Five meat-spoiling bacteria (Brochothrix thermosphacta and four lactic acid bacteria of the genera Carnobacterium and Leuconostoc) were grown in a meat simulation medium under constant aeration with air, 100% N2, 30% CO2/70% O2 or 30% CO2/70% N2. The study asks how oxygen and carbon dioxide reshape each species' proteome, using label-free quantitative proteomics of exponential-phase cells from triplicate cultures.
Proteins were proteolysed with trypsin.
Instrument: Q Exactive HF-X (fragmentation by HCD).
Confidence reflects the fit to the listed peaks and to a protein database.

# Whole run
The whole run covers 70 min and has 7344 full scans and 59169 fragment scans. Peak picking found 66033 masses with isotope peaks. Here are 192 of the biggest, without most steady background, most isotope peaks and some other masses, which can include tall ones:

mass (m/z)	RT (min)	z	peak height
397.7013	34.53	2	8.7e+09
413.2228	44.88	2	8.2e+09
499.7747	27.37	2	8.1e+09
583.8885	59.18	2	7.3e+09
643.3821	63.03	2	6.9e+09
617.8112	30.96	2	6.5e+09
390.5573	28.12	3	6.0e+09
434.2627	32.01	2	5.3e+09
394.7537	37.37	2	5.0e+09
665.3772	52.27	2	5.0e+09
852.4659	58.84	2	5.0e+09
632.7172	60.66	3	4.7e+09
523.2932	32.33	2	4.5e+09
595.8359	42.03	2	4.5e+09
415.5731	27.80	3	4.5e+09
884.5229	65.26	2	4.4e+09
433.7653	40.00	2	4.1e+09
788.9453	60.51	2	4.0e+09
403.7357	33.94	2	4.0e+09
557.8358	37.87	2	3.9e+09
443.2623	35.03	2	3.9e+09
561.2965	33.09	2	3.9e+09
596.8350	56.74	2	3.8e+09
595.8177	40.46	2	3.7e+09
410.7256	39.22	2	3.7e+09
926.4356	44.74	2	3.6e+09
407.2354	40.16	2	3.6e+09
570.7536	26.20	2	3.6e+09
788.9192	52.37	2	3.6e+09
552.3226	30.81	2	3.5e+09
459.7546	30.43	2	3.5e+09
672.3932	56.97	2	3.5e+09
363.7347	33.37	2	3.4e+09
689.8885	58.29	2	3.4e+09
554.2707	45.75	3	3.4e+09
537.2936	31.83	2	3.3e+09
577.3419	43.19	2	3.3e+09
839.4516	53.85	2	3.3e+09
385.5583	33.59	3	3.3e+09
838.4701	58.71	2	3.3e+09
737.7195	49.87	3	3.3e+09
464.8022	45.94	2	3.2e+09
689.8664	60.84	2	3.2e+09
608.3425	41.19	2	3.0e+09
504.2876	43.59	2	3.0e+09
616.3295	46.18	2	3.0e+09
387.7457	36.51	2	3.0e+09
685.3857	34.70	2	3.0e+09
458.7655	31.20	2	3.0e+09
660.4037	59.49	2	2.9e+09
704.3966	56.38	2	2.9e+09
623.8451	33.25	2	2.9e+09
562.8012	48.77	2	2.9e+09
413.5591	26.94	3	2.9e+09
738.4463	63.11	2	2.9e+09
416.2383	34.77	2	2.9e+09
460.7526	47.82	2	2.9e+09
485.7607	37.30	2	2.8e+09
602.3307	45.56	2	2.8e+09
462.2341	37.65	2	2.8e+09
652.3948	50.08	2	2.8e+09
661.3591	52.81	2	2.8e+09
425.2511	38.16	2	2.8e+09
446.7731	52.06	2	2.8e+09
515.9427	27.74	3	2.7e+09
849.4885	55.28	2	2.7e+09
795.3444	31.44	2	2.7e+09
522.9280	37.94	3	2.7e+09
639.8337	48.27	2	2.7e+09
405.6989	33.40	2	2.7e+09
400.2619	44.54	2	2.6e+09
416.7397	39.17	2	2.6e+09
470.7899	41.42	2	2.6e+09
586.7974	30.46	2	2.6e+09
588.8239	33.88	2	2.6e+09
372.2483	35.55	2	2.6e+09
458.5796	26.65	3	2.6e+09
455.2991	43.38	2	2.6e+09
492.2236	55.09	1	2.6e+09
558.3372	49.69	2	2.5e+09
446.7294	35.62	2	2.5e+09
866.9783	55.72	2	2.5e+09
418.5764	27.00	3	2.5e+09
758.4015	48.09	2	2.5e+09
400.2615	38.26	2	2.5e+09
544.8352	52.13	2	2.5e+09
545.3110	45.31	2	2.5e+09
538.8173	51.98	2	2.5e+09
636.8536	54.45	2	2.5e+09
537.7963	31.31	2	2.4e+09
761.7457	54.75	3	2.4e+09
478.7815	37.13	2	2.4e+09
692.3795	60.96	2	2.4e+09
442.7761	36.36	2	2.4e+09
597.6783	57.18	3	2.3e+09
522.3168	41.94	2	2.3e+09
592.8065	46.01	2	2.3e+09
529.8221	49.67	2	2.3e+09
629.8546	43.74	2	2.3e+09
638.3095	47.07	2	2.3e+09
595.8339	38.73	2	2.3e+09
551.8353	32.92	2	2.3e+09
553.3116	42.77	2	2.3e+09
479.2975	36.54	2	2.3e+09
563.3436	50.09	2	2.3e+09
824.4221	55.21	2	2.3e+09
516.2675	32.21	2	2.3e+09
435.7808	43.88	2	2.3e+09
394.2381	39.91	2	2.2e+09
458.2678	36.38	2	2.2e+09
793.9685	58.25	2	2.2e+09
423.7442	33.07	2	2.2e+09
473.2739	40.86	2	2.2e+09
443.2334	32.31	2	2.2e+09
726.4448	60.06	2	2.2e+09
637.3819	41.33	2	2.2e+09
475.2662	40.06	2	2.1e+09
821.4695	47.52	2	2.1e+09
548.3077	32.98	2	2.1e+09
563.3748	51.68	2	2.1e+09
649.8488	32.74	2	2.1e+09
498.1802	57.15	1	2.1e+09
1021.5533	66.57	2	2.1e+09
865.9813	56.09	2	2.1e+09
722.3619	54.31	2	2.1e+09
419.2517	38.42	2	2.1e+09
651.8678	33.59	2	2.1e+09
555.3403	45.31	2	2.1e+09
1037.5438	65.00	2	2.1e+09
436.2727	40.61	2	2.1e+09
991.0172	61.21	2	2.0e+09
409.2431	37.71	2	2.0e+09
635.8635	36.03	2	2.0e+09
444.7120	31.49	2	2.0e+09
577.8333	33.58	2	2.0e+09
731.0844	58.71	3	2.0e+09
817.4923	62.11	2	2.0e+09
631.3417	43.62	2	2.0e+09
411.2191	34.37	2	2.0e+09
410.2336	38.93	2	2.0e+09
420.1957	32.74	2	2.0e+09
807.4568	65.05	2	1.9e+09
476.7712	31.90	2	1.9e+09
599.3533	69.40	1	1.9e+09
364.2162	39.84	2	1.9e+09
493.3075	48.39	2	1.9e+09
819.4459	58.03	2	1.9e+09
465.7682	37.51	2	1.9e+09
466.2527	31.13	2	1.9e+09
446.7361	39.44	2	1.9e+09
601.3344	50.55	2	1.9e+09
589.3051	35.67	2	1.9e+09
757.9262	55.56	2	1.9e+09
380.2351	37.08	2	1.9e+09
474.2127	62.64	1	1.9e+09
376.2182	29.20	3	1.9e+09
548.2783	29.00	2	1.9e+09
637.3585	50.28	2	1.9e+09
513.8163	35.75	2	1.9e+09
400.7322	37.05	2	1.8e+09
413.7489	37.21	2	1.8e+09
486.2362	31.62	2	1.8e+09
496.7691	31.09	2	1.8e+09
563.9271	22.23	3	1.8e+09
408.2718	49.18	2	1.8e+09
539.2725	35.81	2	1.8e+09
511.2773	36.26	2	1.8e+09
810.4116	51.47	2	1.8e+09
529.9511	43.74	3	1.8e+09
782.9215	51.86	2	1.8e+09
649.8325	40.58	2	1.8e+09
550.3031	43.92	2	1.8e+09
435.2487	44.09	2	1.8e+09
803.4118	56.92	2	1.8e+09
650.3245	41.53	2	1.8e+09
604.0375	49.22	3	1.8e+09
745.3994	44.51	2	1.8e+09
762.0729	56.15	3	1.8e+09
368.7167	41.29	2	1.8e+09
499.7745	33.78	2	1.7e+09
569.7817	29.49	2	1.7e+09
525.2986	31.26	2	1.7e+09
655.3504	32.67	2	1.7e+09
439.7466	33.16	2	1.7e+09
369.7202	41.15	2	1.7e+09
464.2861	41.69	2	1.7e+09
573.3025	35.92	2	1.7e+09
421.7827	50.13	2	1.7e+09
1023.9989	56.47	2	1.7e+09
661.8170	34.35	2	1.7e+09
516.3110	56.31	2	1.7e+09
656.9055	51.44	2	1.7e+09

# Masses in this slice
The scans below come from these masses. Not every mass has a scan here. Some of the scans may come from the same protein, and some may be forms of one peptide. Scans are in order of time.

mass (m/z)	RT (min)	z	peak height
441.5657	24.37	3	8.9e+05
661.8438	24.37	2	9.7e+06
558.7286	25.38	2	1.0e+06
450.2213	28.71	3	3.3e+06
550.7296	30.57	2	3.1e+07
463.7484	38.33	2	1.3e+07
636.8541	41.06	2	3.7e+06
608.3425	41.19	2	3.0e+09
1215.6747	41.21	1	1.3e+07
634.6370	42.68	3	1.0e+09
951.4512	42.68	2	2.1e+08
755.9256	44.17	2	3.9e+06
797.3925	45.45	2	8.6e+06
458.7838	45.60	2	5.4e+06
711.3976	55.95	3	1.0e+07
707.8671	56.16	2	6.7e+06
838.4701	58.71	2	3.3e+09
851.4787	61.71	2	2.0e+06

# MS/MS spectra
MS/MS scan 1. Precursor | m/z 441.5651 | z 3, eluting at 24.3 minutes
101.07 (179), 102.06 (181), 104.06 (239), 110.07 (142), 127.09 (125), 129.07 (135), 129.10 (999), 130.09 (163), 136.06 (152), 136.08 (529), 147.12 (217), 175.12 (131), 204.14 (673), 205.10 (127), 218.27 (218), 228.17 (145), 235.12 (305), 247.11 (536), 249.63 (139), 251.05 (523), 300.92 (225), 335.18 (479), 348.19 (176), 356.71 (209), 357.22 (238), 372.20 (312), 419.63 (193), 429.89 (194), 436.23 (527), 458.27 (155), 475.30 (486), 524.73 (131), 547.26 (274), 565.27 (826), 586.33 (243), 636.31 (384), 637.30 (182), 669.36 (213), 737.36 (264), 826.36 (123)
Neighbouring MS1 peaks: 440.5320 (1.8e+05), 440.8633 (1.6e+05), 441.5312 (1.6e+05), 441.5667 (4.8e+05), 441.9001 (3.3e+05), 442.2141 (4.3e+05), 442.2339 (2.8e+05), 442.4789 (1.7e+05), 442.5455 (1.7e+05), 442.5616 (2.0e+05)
Ions assigned:
147.12  y1 +K
204.14  y2 +G
335.18  y3 +M
436.23  y4 +T
565.27  y5 +E
636.31  y6 +A
737.36  y7 +T
228.17  b2 +KV
357.22  b3 +E
458.27  b4 +T
586.33  b5 +Q
129.10  y1-H2O
130.09  y1-NH3
547.26  y5-H2O
669.36  b6-H2O
101.07  Imm-Q
102.06  Imm-E
104.06  Imm-M
Call: KVETQTAETMGK
Conf.: very strong
Source protein: Nucleoid-associated protein BTBSAS_60042 (yaaK, A0A1D2KFA5)

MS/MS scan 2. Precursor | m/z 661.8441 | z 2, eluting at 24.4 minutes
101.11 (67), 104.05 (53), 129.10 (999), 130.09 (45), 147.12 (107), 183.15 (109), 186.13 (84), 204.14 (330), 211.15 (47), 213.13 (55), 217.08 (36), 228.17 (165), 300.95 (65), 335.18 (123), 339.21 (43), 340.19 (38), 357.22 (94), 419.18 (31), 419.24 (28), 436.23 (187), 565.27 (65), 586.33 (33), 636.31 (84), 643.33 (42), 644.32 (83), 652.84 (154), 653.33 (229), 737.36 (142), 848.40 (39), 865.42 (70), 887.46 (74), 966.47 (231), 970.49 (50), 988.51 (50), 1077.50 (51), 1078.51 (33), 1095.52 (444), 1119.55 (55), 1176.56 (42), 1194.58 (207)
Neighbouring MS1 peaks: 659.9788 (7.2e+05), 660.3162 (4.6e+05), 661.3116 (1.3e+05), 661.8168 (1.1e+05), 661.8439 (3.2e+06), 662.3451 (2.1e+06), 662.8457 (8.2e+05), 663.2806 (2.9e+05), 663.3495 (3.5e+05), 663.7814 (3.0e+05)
The same neutral mass as scan 1, at another charge and at about the same time. Recurring here: scan 1's b5, y1, y2, y3, y4, y5, y6 and y7.
Ions assigned:
147.12  y1 +K
204.14  y2 +G
335.18  y3 +M
436.23  y4 +T
565.27  y5 +E
636.31  y6 +A
737.36  y7 +T
865.42  y8 +Q
966.47  y9 +T
1095.52  y10 +E
1194.58  y11 +V
228.17  b2 +KV
357.22  b3 +E
586.33  b5 +TQ
887.46  b8 +TAE
988.51  b9 +T
1119.55  b10 +M
1176.56  b11 +G
129.10  y1-H2O
130.09  y1-NH3
186.13  y2-H2O
848.40  y8-NH3
1077.50  y10-H2O
211.15  b2-NH3
339.21  b3-H2O
340.19  b3-NH3
970.49  b9-H2O
101.11  a1
652.84  parent-H2O²⁺
653.33  parent-NH3²⁺
104.05  Imm-M
Call: KVETQTAETMGK
Conf.: very strong
Source protein: Nucleoid-associated protein BTBSAS_60042 (yaaK, A0A1D2KFA5)

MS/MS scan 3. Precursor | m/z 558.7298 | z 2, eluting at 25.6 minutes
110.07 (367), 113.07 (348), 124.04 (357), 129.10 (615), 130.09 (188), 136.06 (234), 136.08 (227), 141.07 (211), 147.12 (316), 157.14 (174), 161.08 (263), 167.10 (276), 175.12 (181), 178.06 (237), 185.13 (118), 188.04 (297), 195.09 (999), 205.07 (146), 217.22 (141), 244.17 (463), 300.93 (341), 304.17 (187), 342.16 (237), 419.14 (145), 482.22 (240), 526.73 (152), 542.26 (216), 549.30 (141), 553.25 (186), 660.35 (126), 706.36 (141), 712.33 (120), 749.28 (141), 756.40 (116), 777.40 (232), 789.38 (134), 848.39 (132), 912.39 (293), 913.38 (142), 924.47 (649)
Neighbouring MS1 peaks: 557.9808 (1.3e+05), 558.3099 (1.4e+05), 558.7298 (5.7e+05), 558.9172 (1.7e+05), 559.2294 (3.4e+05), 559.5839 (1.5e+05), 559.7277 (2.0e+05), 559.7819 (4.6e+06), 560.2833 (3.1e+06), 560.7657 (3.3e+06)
Ions assigned:
147.12  y1 +K
482.22  y4 +GMM[+15.9949]
912.39  y8
205.07  b2 +GM[+15.9949]
130.09  y1-NH3
Call: GM[+15.9949]GNMQGMM[+15.9949]K
Conf.: very weak
Other possibilities: GM[+15.9949]GNMQGM[+15.9949]MK (very weak); GMGNM[+15.9949]QGMM[+15.9949]K (very weak); GMGNM[+15.9949]QGM[+15.9949]MK (very weak)
The site of the modification is ambiguous.
Source protein: Nucleoid-associated protein BTBSAS_60042 (yaaK, A0A1D2KFA5), if the peptide is right

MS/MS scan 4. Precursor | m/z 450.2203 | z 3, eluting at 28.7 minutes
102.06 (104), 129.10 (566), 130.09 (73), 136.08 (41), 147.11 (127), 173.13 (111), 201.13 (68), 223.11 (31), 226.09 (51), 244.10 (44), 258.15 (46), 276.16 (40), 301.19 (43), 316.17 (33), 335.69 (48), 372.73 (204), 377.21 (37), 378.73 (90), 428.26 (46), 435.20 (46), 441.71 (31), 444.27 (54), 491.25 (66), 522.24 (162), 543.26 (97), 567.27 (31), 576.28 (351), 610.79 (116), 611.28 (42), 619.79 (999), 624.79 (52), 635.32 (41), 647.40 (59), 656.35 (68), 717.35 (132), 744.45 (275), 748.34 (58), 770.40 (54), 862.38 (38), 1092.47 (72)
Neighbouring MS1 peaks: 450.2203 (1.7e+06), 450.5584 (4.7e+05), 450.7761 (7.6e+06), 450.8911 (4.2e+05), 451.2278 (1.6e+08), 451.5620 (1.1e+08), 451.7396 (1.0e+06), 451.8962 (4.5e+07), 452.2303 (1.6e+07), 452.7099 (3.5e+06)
Ions assigned:
147.11  y1 +K
491.25  y4 +SQE
130.09  y1-NH3
258.15  y2-H2O
102.06  a1
Call: ETIEEQQSQEK
Conf.: weak
Source protein: Cadmium-translocating P-type ATPase (cadA, A0ABS7V426, Leuconostoc gelidum), if the peptide is right

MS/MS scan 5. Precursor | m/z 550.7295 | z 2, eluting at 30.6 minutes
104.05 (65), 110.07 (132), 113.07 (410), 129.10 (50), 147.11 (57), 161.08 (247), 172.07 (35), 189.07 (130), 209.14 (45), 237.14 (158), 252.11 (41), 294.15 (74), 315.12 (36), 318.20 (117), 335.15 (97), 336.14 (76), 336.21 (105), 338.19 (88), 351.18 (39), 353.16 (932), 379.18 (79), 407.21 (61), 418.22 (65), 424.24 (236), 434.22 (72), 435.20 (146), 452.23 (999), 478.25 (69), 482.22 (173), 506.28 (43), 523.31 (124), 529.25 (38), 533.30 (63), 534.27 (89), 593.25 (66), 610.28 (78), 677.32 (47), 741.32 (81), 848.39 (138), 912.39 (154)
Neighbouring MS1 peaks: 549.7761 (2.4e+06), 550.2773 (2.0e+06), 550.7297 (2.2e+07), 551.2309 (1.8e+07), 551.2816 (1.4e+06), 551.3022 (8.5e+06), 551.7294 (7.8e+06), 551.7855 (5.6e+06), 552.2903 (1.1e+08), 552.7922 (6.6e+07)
Ions assigned:
147.11  y1 +K
294.15  y2 +M[+15.9949]
482.22  y4 +GM
610.28  y5 +Q
741.32  y6 +M
912.39  y8 +GN
189.07  b2 +GM
129.10  y1-H2O
418.22  y4-CH4SO
593.25  y5-NH3
677.32  y6-CH4SO
848.39  y8-CH4SO
161.08  a2
104.05  Imm-M
Call: GMGNMQGMM[+15.9949]K
Conf.: strong
Other possibilities: GMGNMQGM[+15.9949]MK (very weak)
The site of the modification is ambiguous.
Source protein: Nucleoid-associated protein BTBSAS_60042 (yaaK, A0A1D2KFA5)

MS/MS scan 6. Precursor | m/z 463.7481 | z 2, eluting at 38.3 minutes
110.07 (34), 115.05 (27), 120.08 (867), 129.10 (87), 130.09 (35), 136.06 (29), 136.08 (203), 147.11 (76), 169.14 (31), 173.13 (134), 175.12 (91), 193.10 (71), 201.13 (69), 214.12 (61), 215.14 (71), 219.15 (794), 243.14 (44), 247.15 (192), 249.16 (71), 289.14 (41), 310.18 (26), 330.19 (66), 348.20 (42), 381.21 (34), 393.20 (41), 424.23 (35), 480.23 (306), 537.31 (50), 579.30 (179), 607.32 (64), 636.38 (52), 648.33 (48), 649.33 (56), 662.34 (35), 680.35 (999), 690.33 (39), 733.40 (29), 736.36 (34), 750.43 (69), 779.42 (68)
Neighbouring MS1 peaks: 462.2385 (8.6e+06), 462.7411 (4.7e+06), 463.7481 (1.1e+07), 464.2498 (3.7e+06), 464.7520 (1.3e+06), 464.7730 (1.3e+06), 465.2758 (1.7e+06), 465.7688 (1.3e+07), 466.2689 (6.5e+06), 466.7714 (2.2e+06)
Ions assigned:
175.12  y1 +R
393.20  y3 +SM
480.23  y4 +S
579.30  y5 +V
680.35  y6 +T
779.42  y7 +V
247.15  b2 +FV
348.20  b3 +T
289.14  y2-NH3
662.34  y6-H2O
381.21  y7-H2O²⁺
330.19  b3-H2O
219.15  a2
173.13  int. VT-CO
201.13  int. VT
120.08  Imm-F
Call: FVTVSSMR
Conf.: very strong
Source protein: RNA-binding protein (CNY62_02150, A0A1D2L7J5)

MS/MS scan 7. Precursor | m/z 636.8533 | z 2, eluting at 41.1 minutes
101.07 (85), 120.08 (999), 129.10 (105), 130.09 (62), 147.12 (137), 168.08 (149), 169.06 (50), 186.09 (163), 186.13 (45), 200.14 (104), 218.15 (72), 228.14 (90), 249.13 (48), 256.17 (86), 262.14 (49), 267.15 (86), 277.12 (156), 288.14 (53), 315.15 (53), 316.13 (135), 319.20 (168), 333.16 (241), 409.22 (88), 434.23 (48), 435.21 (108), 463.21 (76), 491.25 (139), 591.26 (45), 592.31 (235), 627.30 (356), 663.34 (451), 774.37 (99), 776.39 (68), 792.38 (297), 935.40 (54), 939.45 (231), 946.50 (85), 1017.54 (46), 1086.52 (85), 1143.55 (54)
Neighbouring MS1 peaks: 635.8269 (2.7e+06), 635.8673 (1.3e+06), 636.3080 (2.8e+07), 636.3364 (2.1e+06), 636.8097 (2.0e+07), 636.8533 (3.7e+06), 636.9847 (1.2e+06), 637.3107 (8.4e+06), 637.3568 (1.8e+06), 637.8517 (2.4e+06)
Ions assigned:
147.12  y1 +K
776.39  y6
946.50  y8 +GL
1017.54  y9 +A
256.17  b3 +AAL
129.10  y1-H2O
130.09  y1-NH3
101.07  Imm-Q
Call: AALAGLTE[+57.0215]DQVK
Conf.: very weak
Other possibilities: AALAGLTED[+57.0215]QVK (very weak)
The site of the modification is ambiguous.
Source protein: Triosephosphate isomerase (tpiA, A0A1D2K0X9), if the peptide is right

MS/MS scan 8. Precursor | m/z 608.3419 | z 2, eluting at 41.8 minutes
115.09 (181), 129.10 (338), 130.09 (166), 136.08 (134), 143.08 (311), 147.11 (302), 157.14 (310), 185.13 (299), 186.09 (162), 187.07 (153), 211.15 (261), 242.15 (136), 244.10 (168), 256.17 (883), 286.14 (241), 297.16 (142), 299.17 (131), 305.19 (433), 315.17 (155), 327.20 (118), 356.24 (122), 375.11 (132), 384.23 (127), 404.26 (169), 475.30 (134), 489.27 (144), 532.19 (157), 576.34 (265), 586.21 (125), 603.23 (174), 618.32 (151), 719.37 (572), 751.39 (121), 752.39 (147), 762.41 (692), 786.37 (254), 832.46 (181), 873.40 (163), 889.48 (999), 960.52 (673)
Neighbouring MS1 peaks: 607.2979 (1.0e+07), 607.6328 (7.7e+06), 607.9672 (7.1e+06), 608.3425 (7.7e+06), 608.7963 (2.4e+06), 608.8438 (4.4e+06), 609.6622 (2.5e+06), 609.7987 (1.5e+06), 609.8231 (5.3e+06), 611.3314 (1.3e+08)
Ions assigned:
147.11  y1 +K
489.27  y4 +DQV
618.32  y5 +E
719.37  y6 +T
832.46  y7 +L
889.48  y8 +G
960.52  y9 +A
143.08  b2 +AA
256.17  b3 +L
327.20  b4 +A
384.23  b5 +G
129.10  y1-H2O
130.09  y1-NH3
356.24  y3-H2O
115.09  a2
157.14  int. AL-CO
185.13  int. AL
242.15  int. LAG
244.10  int. DQ
Call: AALAGLTEDQVK
Conf.: very strong
Source protein: Triosephosphate isomerase (tpiA, A0A1D2K0X9)

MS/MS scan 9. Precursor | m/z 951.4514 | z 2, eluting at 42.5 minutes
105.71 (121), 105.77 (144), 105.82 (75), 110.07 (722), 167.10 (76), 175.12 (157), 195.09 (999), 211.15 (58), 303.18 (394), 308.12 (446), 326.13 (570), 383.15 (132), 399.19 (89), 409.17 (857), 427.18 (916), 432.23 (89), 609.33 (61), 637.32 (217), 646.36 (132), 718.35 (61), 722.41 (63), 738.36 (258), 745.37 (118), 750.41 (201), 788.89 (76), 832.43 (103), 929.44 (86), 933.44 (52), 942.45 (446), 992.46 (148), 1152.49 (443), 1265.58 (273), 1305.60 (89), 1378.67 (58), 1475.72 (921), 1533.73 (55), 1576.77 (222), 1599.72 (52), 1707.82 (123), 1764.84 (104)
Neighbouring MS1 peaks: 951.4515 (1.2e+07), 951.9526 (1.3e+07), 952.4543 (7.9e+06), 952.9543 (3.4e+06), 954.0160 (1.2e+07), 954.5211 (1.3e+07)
Ions assigned:
175.12  y1 +R
303.18  y2 +Q
432.23  y3 +E
646.36  y5 +TL
832.43  y7 +GE
992.46  y8 +C[+57.0215]
1152.49  y9 +C[+57.0215]
1265.58  y10 +I
1378.67  y11 +I
1475.72  y12 +P
738.36  y12²⁺
1576.77  y13 +T
788.89  y13²⁺
1707.82  y14 +M
1764.84  y15 +G
195.09  b2 +HG
326.13  b3 +M
427.18  b4 +T
637.32  b6 +PI
750.41  b7 +I
1599.72  b14
308.12  b3-H2O
409.17  b4-H2O
167.10  a2
399.19  a4
609.33  a6
722.41  a7
942.45  parent-H2O²⁺
211.15  int. PI
110.07  Imm-H
Call: HGMTPIIC[+57.0215]C[+57.0215]GETLEQR
Conf.: very strong
Source protein: Triosephosphate isomerase (tpiA, A0A1D2K0X9)

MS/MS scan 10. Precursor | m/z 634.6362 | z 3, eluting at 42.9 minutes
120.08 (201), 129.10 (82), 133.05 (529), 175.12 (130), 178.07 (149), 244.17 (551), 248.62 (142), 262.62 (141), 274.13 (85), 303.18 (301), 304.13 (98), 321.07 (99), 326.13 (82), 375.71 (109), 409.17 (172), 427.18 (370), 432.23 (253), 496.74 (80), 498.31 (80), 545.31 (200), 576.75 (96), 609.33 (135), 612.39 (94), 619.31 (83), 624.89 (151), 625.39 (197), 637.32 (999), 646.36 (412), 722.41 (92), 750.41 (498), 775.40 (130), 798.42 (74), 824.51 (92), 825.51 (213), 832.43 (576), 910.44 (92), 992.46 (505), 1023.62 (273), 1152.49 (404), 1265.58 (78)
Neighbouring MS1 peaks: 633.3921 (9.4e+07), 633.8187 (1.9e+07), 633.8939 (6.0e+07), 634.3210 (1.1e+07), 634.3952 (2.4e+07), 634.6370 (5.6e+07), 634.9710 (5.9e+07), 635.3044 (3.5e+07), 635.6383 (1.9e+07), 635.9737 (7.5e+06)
The same neutral mass as scan 9, in a different charge state and at about the same time. Recurring here: that scan's y1, y2, y3, y5, y7, y8, y9 and y10.
Ions assigned:
175.12  y1 +R
303.18  y2 +Q
432.23  y3 +E
545.31  y4 +L
646.36  y5 +T
775.40  y6 +E
832.43  y7 +G
992.46  y8 +C[+57.0215]
496.74  y8²⁺
1152.49  y9 +C[+57.0215]
576.75  y9²⁺
1265.58  y10 +I
326.13  b3 +HGM
427.18  b4 +T
262.62  b5²⁺ +P
637.32  b6 +I
750.41  b7 +I
375.71  b7²⁺
910.44  b8 +C[+57.0215]
409.17  b4-H2O
619.31  b6-H2O
609.33  a6
722.41  a7
274.13  int. IC[+57.0215]
321.07  int. C[+57.0215]C[+57.0215]
133.05  Imm-C(cam)
Call: HGMTPIIC[+57.0215]C[+57.0215]GETLEQR
Conf.: very strong
Source protein: Triosephosphate isomerase (tpiA, A0A1D2K0X9)

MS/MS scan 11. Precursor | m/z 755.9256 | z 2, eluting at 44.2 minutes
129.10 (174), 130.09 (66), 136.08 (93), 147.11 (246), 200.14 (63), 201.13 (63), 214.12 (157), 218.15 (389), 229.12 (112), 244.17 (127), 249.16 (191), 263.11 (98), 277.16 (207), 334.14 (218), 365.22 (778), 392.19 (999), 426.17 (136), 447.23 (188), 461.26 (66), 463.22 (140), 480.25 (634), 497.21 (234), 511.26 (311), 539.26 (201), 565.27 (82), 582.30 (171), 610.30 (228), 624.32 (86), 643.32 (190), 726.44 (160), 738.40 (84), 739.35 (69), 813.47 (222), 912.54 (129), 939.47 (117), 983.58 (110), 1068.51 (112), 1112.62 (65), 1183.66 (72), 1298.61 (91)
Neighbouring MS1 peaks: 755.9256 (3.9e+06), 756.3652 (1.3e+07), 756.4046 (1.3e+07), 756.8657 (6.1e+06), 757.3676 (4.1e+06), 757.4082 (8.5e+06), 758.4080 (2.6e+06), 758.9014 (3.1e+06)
Ions assigned:
726.44  y8
813.47  y9 +S
912.54  y10 +V
983.58  y11 +A
1112.62  y12 +E
1183.66  y13 +A
229.12  b2 +EV
201.13  a2
Call: EVVAEAVSPAAAAAVR
Conf.: strong
Source protein: Triosephosphate isomerase (tpiA, A0A1D2K0X9)

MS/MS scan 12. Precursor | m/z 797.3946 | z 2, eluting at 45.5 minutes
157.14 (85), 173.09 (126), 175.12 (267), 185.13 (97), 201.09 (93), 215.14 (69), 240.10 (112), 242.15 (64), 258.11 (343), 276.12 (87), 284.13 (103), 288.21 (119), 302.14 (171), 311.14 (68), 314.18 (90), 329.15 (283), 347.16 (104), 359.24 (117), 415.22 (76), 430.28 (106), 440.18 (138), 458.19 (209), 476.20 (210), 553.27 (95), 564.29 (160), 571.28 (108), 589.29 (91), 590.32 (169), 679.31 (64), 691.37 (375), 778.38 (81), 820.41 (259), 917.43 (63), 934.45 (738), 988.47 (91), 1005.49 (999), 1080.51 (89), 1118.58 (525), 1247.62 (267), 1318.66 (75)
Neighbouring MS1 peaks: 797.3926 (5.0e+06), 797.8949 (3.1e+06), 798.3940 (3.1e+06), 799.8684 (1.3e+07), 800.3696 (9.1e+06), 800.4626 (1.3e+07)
Ions assigned:
175.12  y1 +R
288.21  y2 +I
359.24  y3 +A
430.28  y4 +A
590.32  y5 +C[+57.0215]
691.37  y6 +T
820.41  y7 +E
934.45  y8 +N
1005.49  y9 +A
1118.58  y10 +L
1247.62  y11 +E
1318.66  y12 +A
276.12  b3 +SST
347.16  b4 +A
476.20  b5 +E
589.29  b6 +L
917.43  y8-NH3
988.47  y9-NH3
258.11  b3-H2O
329.15  b4-H2O
458.19  b5-H2O
571.28  b6-H2O
157.14  int. LA-CO
173.09  int. TA
185.13  int. LA
201.09  int. AE
284.13  int. TAE-H2O
302.14  int. TAE
314.18  int. AEL
415.22  int. TAEL
Call: SSTAELANETC[+57.0215]AAIR
Conf.: very strong
Source protein: Triosephosphate isomerase (tpiA, A0A1D2K0X9)

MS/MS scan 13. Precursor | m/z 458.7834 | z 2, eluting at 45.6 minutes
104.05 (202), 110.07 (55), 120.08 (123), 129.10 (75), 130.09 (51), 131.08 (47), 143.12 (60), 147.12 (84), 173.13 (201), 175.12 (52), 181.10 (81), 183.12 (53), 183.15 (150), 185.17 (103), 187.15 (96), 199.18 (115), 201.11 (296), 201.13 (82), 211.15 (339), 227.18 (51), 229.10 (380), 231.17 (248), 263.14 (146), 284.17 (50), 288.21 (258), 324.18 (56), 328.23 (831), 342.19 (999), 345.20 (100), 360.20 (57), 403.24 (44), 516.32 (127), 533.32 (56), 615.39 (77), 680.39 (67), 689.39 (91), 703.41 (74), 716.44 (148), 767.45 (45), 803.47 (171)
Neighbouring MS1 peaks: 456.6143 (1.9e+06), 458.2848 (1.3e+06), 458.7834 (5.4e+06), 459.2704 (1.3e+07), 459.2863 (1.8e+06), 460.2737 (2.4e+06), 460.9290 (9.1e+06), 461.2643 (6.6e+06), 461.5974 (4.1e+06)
Ions assigned:
175.12  y1 +R
288.21  y2 +L
403.24  y3 +D
516.32  y4 +I
615.39  y5 +V
716.44  y6 +T
803.47  y7 +S
201.13  b2 +IS
183.12  b2-H2O
284.17  b3-H2O
173.13  a2
Call: ISTVIDLR
Conf.: very strong
Source protein: Protein-tyrosine-phosphatase (CNY62_04300, A0A1D2L2Z5)

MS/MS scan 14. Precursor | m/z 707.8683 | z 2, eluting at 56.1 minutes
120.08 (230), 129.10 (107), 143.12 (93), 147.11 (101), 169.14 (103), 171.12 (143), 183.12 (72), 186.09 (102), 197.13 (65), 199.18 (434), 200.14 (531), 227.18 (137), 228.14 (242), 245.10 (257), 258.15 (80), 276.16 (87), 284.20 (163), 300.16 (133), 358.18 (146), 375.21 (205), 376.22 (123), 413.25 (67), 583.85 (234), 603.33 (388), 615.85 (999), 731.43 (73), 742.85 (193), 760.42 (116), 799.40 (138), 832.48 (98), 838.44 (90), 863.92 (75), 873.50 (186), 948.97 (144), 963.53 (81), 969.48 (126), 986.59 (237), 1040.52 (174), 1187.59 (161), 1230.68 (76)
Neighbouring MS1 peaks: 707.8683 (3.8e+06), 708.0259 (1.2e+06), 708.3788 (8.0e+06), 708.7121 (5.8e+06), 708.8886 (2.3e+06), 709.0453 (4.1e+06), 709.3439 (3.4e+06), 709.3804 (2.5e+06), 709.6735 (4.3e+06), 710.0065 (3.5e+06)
Ions assigned:
147.11  y1 +K
376.22  y3 +TQ
838.44  y7
969.48  y8 +M
1040.52  y9 +A
1187.59  y10 +F
228.14  b2 +NL
375.21  b3 +F
129.10  y1-H2O
258.15  y2-NH3
358.18  b3-NH3
200.14  a2
120.08  Imm-F
Call: NLFAMEGYLTQK
Conf.: very strong
Source protein: Carboxymuconolactone decarboxylase family protein (ydfG, A0A1D2LRB8)
Probable co-eluting peptide: ANPM[+15.9949]IIELLEEK, charge 2, m/z 708.39; its peaks: b2 186.09, y2 276.16, y6 760.42, y7 873.50, y8 986.59, y10 1230.68

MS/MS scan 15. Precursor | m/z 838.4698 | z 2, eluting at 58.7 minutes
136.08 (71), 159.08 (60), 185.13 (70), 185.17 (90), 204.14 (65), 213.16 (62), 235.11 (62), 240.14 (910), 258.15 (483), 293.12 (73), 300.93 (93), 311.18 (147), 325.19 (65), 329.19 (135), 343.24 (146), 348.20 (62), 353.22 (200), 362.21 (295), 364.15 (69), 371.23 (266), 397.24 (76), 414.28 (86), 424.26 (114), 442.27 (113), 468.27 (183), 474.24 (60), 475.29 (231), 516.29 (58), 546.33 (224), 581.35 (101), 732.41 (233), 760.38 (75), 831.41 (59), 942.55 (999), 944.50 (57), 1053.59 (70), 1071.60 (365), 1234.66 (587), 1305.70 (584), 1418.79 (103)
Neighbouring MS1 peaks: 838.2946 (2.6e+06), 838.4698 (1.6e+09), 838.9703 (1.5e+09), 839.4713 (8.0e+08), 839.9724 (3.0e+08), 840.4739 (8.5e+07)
Ions assigned:
204.14  y2 +GK
362.21  y4 +GT
475.29  y5 +I
546.33  y6 +A
732.41  y7 +W
942.55  y9 +PI
1071.60  y10 +E
1234.66  y11 +Y
1305.70  y12 +A
1418.79  y13 +I
159.08  b2 +AS
258.15  b3 +V
371.23  b4 +I
442.27  b5 +A
1053.59  y10-H2O
240.14  b3-H2O
353.22  b4-H2O
424.26  b5-H2O
343.24  a4
414.28  a5
185.13  int. IA
185.17  int. VI-CO
213.16  int. VI
235.11  int. AY
293.12  int. YE
329.19  int. IGTG
348.20  int. IAY
364.15  int. AYE
468.27  int. PIWA
581.35  int. PIWAI
136.08  Imm-Y
Call: ASVIAYEPIWAIGTGK
Conf.: very strong
Source protein: Triosephosphate isomerase (tpiA, A0A1D2K0X9)

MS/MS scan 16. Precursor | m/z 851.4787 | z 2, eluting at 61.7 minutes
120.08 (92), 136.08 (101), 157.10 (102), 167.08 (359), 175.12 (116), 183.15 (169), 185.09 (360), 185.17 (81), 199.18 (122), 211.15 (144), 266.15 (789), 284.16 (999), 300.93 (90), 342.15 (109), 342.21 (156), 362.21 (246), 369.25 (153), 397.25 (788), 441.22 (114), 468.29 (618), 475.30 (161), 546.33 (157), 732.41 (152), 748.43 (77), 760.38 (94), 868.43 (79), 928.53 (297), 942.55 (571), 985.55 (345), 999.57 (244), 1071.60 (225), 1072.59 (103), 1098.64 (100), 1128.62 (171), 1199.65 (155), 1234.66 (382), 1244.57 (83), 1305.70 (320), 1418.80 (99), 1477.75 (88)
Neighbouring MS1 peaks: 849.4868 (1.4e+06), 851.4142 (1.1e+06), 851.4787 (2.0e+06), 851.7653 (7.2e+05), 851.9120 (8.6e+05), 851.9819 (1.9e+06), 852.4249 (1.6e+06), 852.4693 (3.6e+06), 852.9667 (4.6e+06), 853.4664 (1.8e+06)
Compared with scan 15, this peptide measures about 26.02 Da heavier. Shared peaks include that scan's y5, y6, y7, y9, y10, y11, y12 and y13. Moved by the same mass: scan 15's b2 to 185.09, b3 to 284.16, b4 to 397.25, b5 to 468.29.
Ions assigned:
362.21  y4
475.30  y5 +I
546.33  y6 +A
732.41  y7 +W
942.55  y9 +PI
1071.60  y10 +E
1234.66  y11 +Y
1305.70  y12 +A
1418.80  y13 +I
185.09  b2 +[+26.0157]-AS
284.16  b3 +V
397.25  b4 +I
468.29  b5 +A
167.08  b2-H2O
266.15  b3-H2O
157.10  a2
369.25  a4
183.15  int. PI-CO
211.15  int. PI
136.08  Imm-Y
Call: [+26.0157]-ASVIAYEPIWAIGTGK
Conf.: strong
Source protein: Triosephosphate isomerase (tpiA, A0A1D2K0X9)

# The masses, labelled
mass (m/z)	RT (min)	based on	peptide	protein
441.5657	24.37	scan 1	KVETQTAETMGK	yaaK
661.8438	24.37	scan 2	KVETQTAETMGK	yaaK
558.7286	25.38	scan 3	GM[+15.9949]GNMQGMM[+15.9949]K (only a guess)	yaaK, if the peptide is right
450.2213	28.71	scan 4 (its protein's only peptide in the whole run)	ETIEEQQSQEK (uncertain)	cadA, if the peptide is right (rests on one peptide)
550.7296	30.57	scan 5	GMGNMQGMM[+15.9949]K (site uncertain)	yaaK
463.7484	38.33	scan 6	FVTVSSMR	RNA-binding protein (A0A1D2L7J5)
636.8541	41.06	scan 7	AALAGLTE[+57.0215]DQVK (only a guess)	tpiA, if the peptide is right
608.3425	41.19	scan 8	AALAGLTEDQVK	tpiA
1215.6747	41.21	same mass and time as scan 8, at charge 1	AALAGLTEDQVK	tpiA
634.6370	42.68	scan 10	HGMTPIIC[+57.0215]C[+57.0215]GETLEQR	tpiA
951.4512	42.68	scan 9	HGMTPIIC[+57.0215]C[+57.0215]GETLEQR	tpiA
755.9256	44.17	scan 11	EVVAEAVSPAAAAAVR	tpiA
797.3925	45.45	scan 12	SSTAELANETC[+57.0215]AAIR	tpiA
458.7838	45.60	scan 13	ISTVIDLR	Protein-tyrosine-phosphatase (A0A1D2L2Z5)
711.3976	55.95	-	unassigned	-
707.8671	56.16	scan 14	NLFAMEGYLTQK	ydfG
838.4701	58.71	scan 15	ASVIAYEPIWAIGTGK	tpiA
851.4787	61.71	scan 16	[+26.0157]-ASVIAYEPIWAIGTGK	tpiA

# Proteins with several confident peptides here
- Scans 1, 2 and 5: 2 peptides of Nucleoid-associated protein BTBSAS_60042 (yaaK, A0A1D2KFA5). These scans cover residues 3-12 and 84-95 of its 106 residues. Scan 3 may belong here too.
- Scans 8, 9, 10, 11, 12, 15 and 16: 5 peptides of Triosephosphate isomerase (tpiA, A0A1D2K0X9). These scans cover residues 119-134 and 149-207 of its 251 residues. Scan 7 may belong here too.